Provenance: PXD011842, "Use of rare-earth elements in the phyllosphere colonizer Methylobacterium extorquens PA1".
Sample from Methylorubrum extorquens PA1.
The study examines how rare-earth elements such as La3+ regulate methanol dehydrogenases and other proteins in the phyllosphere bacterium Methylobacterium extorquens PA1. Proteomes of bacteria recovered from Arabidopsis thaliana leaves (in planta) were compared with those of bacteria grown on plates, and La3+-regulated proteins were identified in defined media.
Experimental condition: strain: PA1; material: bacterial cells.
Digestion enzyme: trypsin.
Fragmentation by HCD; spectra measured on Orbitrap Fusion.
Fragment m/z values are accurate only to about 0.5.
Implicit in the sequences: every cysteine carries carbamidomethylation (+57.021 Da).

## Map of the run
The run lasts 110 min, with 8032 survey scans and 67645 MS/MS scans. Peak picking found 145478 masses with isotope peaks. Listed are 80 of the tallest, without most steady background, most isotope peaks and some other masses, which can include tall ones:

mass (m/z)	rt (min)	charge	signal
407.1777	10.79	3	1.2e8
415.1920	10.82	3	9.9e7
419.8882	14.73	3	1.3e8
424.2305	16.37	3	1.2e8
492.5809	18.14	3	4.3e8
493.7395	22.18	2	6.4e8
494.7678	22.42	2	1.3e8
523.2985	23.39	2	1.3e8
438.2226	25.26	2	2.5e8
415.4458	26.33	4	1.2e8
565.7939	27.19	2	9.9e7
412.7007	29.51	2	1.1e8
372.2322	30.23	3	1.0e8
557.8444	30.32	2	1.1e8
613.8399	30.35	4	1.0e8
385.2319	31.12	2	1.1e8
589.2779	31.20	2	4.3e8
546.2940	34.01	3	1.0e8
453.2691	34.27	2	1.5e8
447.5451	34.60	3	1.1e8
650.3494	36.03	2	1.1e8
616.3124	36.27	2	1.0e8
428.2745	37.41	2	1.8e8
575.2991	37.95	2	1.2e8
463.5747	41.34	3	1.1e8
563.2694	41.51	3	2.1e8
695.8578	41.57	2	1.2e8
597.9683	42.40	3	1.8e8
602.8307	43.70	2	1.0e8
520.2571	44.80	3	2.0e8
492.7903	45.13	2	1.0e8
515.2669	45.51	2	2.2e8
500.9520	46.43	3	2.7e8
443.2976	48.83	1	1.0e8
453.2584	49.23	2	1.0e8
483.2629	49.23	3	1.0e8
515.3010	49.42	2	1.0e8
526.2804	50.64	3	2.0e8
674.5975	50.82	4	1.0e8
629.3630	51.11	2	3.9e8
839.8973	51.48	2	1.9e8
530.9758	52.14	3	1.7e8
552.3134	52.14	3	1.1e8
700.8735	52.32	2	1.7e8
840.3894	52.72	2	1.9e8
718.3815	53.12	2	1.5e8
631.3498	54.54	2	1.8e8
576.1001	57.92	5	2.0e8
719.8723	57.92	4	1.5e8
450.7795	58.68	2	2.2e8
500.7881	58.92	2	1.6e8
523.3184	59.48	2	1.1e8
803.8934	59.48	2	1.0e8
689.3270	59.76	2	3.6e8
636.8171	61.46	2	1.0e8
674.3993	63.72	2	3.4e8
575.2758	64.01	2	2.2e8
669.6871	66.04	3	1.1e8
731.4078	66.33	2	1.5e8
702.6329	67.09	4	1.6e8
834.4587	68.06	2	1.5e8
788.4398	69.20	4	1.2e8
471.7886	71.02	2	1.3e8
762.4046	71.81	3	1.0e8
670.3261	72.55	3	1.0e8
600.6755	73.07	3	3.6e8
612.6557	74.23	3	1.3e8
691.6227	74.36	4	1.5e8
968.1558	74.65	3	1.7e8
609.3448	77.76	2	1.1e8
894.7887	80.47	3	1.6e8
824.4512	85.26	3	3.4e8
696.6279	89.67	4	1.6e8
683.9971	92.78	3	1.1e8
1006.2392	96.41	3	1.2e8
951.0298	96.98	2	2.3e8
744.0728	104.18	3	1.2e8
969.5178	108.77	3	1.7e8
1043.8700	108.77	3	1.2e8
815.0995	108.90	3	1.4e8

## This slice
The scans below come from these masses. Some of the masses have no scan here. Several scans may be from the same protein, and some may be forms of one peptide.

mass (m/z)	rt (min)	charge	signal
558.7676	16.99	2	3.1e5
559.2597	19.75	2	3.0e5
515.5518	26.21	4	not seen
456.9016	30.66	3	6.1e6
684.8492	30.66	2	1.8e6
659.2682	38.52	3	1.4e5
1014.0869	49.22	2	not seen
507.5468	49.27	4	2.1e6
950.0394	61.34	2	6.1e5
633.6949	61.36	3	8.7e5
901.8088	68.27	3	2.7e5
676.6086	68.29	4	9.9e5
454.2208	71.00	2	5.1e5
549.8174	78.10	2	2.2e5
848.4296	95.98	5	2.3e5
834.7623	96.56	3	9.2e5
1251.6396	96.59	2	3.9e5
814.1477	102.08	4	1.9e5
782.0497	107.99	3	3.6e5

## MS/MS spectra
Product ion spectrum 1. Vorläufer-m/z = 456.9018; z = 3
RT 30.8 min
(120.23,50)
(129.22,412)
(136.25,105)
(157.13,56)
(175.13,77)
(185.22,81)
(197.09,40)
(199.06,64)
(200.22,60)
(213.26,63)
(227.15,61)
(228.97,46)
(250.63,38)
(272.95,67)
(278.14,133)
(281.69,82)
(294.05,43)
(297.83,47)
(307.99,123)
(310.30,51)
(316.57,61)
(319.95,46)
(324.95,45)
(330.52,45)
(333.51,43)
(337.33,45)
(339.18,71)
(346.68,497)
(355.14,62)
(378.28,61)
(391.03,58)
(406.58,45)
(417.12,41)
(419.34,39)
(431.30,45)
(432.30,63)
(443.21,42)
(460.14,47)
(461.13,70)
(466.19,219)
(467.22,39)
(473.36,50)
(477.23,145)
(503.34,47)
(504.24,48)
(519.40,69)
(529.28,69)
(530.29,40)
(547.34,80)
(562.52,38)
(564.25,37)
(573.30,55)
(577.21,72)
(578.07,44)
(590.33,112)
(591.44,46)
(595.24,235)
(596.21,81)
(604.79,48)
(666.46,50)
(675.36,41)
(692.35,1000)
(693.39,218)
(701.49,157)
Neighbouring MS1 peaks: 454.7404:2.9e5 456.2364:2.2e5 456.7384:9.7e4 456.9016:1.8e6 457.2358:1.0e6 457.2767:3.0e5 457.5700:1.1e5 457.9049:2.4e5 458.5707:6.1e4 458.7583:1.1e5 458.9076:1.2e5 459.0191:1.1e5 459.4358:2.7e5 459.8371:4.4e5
Assigned peaks: y1 175.13, y3 466.19, y4 595.24, y5 692.35, y5 2+ 346.68, b4 477.23, b5 590.33, b6 2+ 339.18, y1-H2O 157.13, Imm-Y 136.25, y3 iso1 467.22, b5 iso1 591.44, y4 iso1 596.21, y5 iso1 693.39
Peptide: AKYNLSPEQYR, 99%

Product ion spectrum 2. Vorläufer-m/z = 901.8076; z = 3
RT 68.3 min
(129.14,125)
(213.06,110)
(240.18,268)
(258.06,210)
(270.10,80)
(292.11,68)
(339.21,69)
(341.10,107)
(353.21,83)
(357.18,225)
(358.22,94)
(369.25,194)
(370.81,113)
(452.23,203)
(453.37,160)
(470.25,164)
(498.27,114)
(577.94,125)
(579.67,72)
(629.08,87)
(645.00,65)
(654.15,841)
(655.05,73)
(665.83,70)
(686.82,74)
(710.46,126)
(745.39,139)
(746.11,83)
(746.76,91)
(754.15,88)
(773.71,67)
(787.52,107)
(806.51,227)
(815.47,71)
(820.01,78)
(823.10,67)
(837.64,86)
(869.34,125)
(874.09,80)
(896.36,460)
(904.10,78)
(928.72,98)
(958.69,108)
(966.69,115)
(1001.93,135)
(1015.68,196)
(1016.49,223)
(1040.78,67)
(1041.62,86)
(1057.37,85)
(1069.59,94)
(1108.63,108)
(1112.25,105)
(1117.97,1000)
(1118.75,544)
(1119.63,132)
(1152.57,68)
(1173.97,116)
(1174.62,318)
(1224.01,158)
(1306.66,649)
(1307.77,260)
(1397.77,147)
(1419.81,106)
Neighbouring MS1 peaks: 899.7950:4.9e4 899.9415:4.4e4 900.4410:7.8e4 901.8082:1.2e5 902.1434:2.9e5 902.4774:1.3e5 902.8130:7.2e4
Assigned peaks: y11 1152.57, y13 1306.66, y13 2+ 654.15, y14 1419.81, y14 2+ 710.46, y17 2+ 869.34, y17 3+ 579.67, y22 2+ 1117.97, y22 3+ 745.39, y23 2+ 1173.97, y24 2+ 1224.01, b2 258.06, b3 357.18, b4 470.25, b7 2+ 369.25, b13 1397.77, y13-H2O 2+ 645.00, b2-H2O 240.18, b3-H2O 339.21, b4-H2O 452.23, y13 iso1 1307.77
Peptide: EKVLPLGDDVAFIPGHGPTGTLGQER, 90%

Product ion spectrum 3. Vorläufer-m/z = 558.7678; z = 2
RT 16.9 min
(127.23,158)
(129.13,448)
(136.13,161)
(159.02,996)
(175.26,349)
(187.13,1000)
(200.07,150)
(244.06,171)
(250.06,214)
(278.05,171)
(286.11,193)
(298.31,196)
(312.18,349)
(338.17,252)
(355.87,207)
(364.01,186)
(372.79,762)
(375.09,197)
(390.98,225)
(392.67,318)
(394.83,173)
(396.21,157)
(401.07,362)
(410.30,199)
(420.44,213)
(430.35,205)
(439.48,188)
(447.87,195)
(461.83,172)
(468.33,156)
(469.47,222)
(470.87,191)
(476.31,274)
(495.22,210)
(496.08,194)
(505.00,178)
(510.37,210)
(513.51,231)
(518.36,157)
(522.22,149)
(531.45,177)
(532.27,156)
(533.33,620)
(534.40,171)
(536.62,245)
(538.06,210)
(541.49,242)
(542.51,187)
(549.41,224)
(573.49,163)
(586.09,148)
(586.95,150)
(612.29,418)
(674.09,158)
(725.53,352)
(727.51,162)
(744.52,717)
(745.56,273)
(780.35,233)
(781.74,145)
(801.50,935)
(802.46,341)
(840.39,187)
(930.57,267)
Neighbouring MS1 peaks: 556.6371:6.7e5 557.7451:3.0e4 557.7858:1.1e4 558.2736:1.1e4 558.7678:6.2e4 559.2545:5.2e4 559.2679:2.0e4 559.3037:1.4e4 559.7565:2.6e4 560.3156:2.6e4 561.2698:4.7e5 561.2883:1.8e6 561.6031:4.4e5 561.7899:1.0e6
Assigned peaks: y1 175.26, y4 476.31, y5 533.33, y7 744.52, y7 2+ 372.79, y8 801.50, y9 930.57, b2 187.13, a2 159.02, y5 iso1 534.40, y7 iso1 745.56, y8 iso1 802.46
Peptide: DAEGPNGTTVR, 99%

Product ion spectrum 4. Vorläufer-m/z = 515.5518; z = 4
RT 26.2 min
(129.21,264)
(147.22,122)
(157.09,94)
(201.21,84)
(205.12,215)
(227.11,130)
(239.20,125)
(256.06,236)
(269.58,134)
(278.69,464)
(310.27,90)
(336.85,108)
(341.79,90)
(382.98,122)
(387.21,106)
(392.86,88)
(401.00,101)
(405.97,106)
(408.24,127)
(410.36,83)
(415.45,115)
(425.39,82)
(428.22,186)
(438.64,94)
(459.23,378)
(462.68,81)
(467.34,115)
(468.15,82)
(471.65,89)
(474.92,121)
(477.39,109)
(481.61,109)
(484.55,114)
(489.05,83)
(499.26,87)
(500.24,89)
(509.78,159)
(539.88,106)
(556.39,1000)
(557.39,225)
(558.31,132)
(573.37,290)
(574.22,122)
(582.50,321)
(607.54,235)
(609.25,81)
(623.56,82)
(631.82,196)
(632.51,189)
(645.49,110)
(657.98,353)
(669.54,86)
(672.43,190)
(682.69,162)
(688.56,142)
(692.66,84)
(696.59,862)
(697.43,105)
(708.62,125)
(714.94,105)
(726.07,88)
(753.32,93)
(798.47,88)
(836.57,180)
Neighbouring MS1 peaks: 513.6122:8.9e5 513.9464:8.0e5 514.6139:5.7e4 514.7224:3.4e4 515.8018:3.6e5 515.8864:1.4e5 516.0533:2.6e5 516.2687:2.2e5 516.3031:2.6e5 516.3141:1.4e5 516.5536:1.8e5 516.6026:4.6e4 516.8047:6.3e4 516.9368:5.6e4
Assigned peaks: nothing assigned
Peptide: not identified

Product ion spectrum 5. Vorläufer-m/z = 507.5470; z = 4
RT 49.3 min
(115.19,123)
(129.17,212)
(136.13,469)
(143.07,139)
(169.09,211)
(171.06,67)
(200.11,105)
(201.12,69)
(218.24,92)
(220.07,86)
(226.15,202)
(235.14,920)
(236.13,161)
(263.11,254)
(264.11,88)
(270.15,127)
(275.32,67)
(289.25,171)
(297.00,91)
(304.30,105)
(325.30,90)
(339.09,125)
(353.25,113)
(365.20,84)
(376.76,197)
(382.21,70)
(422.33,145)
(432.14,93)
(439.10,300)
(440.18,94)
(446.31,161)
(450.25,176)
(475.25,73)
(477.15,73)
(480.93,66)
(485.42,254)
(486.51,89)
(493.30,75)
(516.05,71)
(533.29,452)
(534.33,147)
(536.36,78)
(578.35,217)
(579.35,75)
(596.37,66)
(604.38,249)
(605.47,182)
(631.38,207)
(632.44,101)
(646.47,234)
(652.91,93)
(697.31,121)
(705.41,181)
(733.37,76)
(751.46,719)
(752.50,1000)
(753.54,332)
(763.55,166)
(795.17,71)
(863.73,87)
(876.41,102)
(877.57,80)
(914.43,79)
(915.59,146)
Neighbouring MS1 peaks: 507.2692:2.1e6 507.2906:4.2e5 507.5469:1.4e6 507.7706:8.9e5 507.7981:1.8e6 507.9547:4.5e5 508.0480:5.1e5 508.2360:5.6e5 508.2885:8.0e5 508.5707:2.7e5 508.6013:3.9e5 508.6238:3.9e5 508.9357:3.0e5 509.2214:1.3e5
Assigned peaks: y2 275.32, y4 485.42, y7 752.50, y7 2+ 376.76, y10 2+ 533.29, y13 2+ 697.31, y15 2+ 795.17, b2 143.07, b5 439.10, b6 536.36, b5 iso1 440.18, y4 iso1 486.51, y7 iso1 753.54
Peptide: AAAPQPVAQEALQPAVPIKK, 99%

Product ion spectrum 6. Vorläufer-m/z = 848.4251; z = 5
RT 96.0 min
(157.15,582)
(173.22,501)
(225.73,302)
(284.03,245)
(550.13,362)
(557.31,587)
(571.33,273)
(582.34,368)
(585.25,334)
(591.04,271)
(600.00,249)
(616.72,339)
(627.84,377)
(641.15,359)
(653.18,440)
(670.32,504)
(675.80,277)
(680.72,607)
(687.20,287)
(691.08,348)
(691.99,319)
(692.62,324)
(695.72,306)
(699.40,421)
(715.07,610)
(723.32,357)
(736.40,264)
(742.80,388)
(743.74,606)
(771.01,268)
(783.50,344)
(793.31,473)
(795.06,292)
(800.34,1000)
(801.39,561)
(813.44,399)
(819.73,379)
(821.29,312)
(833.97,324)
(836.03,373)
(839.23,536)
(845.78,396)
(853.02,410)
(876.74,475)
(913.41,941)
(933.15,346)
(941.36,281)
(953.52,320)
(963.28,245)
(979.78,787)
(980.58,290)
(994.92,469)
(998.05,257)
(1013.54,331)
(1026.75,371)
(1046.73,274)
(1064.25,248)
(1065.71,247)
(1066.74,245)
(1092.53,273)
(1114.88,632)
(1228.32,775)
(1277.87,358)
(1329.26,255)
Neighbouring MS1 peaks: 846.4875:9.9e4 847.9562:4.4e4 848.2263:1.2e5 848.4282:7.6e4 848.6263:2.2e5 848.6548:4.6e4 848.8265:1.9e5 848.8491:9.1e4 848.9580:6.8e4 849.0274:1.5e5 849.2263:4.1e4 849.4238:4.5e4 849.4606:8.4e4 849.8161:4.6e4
Assigned peaks: y14 2+ 715.07, y17 2+ 933.15, y19 2+ 1064.25, y20 2+ 1114.88, y20 3+ 743.74, y22 3+ 800.34, y23 2+ 1228.32, y24 2+ 1277.87, b8 953.52, a2 or y1-H2O 157.15
Peptide: AITPDRWLNEGETVTVGGLTFDIWHAPGHSPGSVVFMSR selected as M+1, 85%

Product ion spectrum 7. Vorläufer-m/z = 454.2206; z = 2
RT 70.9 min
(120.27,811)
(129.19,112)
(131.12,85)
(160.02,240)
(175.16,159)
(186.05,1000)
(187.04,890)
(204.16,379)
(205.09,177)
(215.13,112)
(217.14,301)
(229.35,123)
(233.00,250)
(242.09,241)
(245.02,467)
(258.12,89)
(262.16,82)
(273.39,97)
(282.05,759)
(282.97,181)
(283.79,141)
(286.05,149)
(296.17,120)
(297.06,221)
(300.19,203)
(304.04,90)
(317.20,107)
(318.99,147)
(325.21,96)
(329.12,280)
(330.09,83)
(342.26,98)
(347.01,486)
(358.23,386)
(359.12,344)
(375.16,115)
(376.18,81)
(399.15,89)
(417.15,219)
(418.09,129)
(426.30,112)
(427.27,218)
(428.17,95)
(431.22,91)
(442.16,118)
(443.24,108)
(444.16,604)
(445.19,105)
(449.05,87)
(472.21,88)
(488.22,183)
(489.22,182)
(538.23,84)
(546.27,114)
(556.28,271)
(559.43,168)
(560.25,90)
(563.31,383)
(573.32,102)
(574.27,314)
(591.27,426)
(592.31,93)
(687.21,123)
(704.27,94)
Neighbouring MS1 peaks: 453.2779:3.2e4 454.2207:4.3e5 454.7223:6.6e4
Assigned peaks: y2 204.16, y3 317.20, b2 233.00, b3 347.01, b4 444.16, b5 591.27, b6 704.27, y2-H2O 186.05, b2-H2O 215.13, b3-H2O 329.12, b5-H2O 573.32, b6-NH3 687.21, a3 318.99, Imm-F 120.27, b5 iso1 592.31
Peptide: MTNPFLQG, 90%

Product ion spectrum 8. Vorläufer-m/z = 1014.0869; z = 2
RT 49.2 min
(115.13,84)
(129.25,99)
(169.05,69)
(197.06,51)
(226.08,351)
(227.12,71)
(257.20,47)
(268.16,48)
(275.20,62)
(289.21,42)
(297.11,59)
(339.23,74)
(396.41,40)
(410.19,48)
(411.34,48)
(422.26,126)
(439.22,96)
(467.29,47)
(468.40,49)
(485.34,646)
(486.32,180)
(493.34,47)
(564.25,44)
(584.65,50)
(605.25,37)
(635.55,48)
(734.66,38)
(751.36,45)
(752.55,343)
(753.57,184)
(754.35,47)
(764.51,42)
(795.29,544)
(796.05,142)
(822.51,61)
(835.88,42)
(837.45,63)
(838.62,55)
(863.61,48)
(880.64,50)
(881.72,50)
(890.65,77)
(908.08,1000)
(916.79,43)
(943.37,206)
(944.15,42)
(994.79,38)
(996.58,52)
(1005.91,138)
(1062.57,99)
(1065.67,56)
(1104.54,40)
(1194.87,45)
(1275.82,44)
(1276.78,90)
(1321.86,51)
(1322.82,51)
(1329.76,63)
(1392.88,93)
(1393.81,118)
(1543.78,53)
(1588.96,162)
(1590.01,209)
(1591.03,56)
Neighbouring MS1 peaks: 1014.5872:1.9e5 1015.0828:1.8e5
The same neutral mass as scan 5, at another charge and at about the same time. Shared peaks include that scan's b5, y2, y4, y7 and y15 2+.
Assigned peaks: y2 275.20, y4 485.34, y7 752.55, y8 880.64, y12 1321.86, y13 1392.88, y15 1588.96, y15 2+ 795.29, y18 2+ 943.37, b5 439.22, b13 1275.82, y2-H2O 257.20, y4-H2O 467.29, y4-NH3 468.40, y8-NH3 863.61, b3-NH3 197.06, b5-NH3 422.26, a2 115.13, y1-H2O or y2-H2O 2+ 129.25, p-NH3 2+ 1005.91, y4 iso1 486.32, y7 iso1 753.57, y12 iso1 1322.82
Peptide: AAAPQPVAQEALQPAVPIKK, 90%

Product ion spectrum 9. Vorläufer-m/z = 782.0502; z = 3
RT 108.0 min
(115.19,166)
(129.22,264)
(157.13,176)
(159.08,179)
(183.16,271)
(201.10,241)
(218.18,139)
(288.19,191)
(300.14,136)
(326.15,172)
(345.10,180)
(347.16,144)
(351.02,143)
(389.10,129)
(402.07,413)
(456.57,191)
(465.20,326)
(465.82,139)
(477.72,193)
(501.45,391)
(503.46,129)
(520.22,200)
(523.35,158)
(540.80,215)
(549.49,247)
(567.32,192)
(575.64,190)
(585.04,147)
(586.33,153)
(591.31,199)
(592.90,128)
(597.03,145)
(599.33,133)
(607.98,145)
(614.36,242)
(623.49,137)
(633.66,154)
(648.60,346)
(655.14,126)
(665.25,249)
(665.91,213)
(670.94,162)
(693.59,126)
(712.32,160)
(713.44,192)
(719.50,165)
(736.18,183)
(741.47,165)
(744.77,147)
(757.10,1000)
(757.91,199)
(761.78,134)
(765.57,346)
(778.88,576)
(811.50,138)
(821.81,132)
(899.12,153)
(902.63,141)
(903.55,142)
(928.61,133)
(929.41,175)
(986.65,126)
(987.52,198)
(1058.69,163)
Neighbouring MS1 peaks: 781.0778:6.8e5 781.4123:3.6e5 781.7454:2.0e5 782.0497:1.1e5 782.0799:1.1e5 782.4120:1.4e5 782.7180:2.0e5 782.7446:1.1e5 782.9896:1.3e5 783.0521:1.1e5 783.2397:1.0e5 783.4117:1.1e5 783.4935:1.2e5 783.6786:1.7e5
Assigned peaks: nothing assigned
Peptide: none found

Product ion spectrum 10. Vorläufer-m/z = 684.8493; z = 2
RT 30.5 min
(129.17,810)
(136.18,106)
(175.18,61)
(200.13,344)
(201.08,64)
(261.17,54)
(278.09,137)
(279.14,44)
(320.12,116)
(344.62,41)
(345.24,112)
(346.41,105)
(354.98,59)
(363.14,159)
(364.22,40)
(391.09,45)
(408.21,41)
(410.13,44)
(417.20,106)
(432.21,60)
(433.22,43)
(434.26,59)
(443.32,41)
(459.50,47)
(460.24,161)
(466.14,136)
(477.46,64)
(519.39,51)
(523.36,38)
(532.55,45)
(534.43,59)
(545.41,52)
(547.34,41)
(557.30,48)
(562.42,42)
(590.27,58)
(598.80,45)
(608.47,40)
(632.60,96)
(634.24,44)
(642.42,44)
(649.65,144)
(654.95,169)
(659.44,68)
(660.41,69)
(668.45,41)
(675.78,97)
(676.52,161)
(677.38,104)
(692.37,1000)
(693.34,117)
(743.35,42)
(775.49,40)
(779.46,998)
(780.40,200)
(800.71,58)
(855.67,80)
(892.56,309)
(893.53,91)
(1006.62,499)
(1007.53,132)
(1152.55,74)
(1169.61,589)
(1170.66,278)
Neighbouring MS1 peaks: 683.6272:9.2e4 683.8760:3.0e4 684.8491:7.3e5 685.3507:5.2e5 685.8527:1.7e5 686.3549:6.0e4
Same neutral mass as scan 1, at another charge and at about the same time. The peaks in common include scan 1's b4, b5, y1, y3 and y5.
Assigned peaks: y1 175.18, y3 466.14, y5 692.37, y6 779.46, y7 892.56, y8 1006.62, y9 1169.61, y10 2+ 649.65, b2 200.13, b3 363.14, b4 477.46, b5 590.27, y2-H2O 320.12, y9-NH3 1152.55, b3-H2O 345.24, b4-NH3 460.24, b6-H2O 659.44, b6-NH3 660.41, a5 562.42, p-H2O 2+ 675.78, Imm-Y 136.18, b3 iso1 364.22, y5 iso1 693.34, y6 iso1 780.40, y7 iso1 893.53, y8 iso1 1007.53, y9 iso1 1170.66
Peptide: AKYNLSPEQYR, 99%

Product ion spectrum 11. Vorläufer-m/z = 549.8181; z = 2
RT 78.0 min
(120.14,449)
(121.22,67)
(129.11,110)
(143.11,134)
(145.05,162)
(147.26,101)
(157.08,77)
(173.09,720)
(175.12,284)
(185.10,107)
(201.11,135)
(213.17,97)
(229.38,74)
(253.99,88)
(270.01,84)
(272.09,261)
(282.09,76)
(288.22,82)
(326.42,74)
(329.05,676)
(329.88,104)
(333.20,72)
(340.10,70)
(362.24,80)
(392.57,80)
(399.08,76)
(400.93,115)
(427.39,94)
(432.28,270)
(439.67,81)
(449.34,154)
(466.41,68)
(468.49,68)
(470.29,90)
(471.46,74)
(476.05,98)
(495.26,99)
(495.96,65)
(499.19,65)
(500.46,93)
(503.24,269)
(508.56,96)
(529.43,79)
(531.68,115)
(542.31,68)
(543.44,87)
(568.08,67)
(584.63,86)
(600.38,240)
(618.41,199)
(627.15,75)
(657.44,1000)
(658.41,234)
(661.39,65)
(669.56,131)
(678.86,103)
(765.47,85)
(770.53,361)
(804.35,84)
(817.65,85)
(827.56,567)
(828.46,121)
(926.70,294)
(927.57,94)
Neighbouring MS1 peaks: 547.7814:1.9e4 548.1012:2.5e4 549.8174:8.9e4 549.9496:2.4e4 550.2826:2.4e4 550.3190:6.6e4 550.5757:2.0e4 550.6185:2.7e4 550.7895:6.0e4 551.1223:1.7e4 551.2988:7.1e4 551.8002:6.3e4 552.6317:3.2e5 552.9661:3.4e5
Assigned peaks: y1 175.12, y3 329.05, y9 926.70, b2 173.09, b8 770.53, y1-H2O 157.08, a2 145.05, y6 or b6 600.38, y9 iso1 927.57
Peptide: TAPTKTVAPGR, 45%

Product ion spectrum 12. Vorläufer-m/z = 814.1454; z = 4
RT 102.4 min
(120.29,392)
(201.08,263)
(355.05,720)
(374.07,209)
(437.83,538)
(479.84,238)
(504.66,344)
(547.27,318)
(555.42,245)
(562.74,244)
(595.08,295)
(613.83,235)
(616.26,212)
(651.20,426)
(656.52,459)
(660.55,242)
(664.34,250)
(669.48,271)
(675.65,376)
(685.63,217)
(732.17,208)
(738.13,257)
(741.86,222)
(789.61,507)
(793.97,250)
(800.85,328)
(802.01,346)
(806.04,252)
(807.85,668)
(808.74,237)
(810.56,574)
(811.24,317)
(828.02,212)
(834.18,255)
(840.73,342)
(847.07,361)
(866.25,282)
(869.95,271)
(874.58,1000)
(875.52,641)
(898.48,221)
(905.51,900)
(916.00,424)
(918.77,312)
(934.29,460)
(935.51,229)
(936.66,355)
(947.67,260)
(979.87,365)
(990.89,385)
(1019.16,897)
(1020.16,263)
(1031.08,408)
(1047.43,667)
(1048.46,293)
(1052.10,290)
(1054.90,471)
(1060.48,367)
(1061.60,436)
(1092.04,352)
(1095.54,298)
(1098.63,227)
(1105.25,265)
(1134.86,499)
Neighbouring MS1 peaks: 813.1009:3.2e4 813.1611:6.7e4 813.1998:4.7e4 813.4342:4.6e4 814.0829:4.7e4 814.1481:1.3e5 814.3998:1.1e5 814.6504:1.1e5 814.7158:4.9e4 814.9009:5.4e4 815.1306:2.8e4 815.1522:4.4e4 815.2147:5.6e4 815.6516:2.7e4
Assigned peaks: y5 664.34, y7 874.58, y9 1134.86, y13 2+ 840.73, y16 2+ 1019.16, y17 2+ 1054.90, b6 656.52, b8 934.29, b9 1047.43, b15 2+ 866.25, b16 2+ 947.67, b18 2+ 1060.48, Imm-F 120.29, y7 iso1 875.52, b9 iso1 1048.46
Peptide: HSATQMYDLVADIERYPEFLPLCESLR, 90%

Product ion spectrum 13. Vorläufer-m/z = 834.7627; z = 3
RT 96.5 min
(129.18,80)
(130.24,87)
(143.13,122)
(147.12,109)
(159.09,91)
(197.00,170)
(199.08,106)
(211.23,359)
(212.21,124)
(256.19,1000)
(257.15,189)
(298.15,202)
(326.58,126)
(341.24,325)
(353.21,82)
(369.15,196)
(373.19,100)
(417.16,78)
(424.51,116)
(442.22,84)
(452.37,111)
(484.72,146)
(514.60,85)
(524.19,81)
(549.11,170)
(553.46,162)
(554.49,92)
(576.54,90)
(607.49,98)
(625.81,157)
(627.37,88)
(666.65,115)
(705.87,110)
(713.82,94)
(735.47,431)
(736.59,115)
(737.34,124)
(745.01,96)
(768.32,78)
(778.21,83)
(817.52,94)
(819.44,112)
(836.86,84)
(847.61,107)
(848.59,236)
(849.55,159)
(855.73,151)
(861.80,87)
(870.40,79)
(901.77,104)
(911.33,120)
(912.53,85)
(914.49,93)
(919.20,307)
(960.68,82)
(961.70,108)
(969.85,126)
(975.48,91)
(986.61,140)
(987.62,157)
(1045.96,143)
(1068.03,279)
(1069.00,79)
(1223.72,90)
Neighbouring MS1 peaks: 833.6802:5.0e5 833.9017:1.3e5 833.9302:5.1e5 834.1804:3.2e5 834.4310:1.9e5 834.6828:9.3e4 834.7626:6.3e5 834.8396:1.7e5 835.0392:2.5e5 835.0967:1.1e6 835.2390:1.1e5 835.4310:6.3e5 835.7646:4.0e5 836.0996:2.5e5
Assigned peaks: y1 147.12, y5 549.11, y6 735.47, y7 848.59, y8 961.70, y14 2+ 870.40, y15 2+ 919.20, y16 2+ 969.85, b2 143.13, b3 256.19, b4 369.15, y1-H2O 129.18, y4-NH3 417.16, a4 341.24, Imm-W 159.09, y6 iso1 736.59, y7 iso1 849.55
Peptide: AAIIPVTPFQQNCTLIWDDATK, 99%

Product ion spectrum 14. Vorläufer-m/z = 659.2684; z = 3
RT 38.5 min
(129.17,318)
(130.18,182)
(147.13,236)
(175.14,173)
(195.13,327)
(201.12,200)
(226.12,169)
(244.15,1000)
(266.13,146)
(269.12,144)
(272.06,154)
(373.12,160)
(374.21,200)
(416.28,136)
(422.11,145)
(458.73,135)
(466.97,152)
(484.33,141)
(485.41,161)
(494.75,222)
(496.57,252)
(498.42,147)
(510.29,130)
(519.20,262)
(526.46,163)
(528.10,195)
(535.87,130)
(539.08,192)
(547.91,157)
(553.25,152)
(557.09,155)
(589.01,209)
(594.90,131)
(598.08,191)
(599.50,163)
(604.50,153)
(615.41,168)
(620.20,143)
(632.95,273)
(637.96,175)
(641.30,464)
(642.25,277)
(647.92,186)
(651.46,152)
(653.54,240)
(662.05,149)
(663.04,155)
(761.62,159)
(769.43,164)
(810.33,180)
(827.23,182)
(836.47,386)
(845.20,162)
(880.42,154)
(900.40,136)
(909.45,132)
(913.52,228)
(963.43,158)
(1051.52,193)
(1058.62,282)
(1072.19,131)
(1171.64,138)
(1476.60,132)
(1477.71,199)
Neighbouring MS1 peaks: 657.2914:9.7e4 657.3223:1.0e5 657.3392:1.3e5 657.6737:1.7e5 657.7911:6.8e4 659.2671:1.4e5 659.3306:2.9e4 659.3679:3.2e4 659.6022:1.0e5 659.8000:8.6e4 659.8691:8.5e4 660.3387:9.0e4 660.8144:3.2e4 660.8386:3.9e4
Assigned peaks: nothing assigned
Peptide: not identified

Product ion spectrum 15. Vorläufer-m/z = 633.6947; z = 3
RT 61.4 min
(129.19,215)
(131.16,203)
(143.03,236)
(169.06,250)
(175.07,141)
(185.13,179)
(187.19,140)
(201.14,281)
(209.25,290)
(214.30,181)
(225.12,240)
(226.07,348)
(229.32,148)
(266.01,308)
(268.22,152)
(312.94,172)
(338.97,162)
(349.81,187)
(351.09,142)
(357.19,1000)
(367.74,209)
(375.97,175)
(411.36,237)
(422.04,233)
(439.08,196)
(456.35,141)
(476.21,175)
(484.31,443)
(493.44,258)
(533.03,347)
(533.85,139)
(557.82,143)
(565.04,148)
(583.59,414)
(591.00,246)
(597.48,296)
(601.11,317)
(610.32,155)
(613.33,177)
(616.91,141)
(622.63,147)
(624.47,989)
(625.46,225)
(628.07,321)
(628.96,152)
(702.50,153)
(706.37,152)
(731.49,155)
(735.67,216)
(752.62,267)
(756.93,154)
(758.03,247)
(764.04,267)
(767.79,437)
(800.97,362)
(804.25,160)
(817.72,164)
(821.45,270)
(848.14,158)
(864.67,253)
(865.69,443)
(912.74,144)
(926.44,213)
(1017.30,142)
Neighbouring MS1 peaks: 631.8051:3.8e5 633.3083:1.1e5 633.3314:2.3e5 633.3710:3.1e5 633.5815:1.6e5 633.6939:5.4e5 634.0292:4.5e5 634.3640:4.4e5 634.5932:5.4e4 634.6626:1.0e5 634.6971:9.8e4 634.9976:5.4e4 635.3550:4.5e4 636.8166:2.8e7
Against scan 5, this peptide measures about 128.10 Da lighter. Recurring here: scan 5's b2. Moved by the same mass, divided by the ion's charge: that scan's y4 to 357.19 (y3 here), y7 to 624.47 (y6 here), y7 2+ to 312.94 (y6 2+ here).
Assigned peaks: y3 357.19, y4 456.35, y6 624.47, y6 2+ 312.94, y7 752.62, y8 865.69, y11 2+ 597.48, b2 143.03, b3 214.30, b8 706.37, y1-H2O 129.19, p-H2O 3+ 628.07, y6 iso1 625.46
Peptide: AAAPQPVAQEALQPAVPIK, 99%

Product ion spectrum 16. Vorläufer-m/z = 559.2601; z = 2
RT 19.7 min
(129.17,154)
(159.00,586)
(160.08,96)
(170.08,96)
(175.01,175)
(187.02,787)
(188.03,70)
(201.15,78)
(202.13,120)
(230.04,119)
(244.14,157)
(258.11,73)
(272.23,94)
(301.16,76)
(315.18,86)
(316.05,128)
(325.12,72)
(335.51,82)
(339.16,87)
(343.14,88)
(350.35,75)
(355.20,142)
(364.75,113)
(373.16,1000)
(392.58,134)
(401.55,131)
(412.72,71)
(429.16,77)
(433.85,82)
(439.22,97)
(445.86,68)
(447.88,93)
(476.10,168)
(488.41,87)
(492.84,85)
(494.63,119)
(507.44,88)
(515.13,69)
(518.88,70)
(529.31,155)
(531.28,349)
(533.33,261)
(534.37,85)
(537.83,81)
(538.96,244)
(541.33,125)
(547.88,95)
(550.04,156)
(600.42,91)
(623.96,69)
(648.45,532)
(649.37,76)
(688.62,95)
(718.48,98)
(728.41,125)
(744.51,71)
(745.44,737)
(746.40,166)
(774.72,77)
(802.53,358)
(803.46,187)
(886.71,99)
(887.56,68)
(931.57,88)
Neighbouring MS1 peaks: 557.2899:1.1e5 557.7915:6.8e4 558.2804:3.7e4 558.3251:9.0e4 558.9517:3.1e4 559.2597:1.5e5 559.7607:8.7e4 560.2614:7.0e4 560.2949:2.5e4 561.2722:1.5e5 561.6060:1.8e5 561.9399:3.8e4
Compared with scan 3, the neutral mass is about 0.98 Da heavier. Recurring here: that scan's b2, y1, y4 and y5.
Assigned peaks: y1 175.01, y4 476.10, y5 533.33, y6 648.45, y7 745.44, y8 802.53, y9 931.57, b2 187.02, b3 316.05, b4 373.16, y5-H2O 515.13, y7-NH3 728.41, b4-H2O 355.20, a2 159.00, y5 iso1 534.37, y6 iso1 649.37, y7 iso1 746.40, y8 iso1 803.46
Peptide: DAEGPN(+0.98)GTTVR, 98%

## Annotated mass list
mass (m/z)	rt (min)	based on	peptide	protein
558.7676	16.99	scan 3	DAEGPNGTTVR	Type II toxin-antitoxin system RatA family toxin (A0AAX3W972)
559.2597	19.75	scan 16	DAEGPN(+0.98)GTTVR	Type II toxin-antitoxin system RatA family toxin (A0AAX3W972)
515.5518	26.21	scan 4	unlabelled	-
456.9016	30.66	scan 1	AKYNLSPEQYR	mucR
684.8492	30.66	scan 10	AKYNLSPEQYR	mucR
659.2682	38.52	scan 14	unlabelled	-
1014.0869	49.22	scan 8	AAAPQPVAQEALQPAVPIKK	mucR
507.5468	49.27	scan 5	AAAPQPVAQEALQPAVPIKK	mucR
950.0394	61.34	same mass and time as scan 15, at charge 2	AAAPQPVAQEALQPAVPIK	mucR
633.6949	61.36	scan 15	AAAPQPVAQEALQPAVPIK	mucR
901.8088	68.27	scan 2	EKVLPLGDDVAFIPGHGPTGTLGQER	Uncharacterized protein (A0A1S1P4N7)
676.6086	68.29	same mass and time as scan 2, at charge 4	EKVLPLGDDVAFIPGHGPTGTLGQER	Uncharacterized protein (A0A1S1P4N7)
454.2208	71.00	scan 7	MTNPFLQG	Uncharacterized protein (A0A1S1P4N7)
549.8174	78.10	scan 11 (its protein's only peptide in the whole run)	TAPTKTVAPGR (only a guess)	Sensory/regulatory protein RpfC (B7KSI9), if the peptide is right (rests on one peptide)
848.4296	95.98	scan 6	AITPDRWLNEGETVTVGGLTFDIWHAPGHSPGSVVFMSR selected as M+1	Uncharacterized protein (A0A1S1P4N7)
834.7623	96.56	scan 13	AAIIPVTPFQQNCTLIWDDATK	Uncharacterized protein (A0A1S1P4N7)
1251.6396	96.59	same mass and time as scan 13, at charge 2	AAIIPVTPFQQNCTLIWDDATK	Uncharacterized protein (A0A1S1P4N7)
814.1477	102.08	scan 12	HSATQMYDLVADIERYPEFLPLCESLR	Type II toxin-antitoxin system RatA family toxin (A0AAX3W972)
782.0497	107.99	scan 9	unlabelled	-

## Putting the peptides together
- Scans 1, 5, 8, 10 and 15: 3 peptides of Transcriptional regulatory protein mucR (mucR, A0A2N9AZ28, Methylorubrum extorquens). These scans cover residues 60-79 and 104-114 of its 154 residues.
- Scans 2, 6, 7 and 13: 4 peptides of Uncharacterized protein (BK022_23085, A0A1S1P4N7, Methylorubrum extorquens). These scans cover residues 7-28, 108-146 and 181-214 of its 214 residues.
- Scans 3, 12 and 16: 2 peptides of Type II toxin-antitoxin system RatA family toxin (KEC54_15720, A0AAX3W972, Methylorubrum extorquens). These scans cover residues 12-38 and 42-52 of its 152 residues.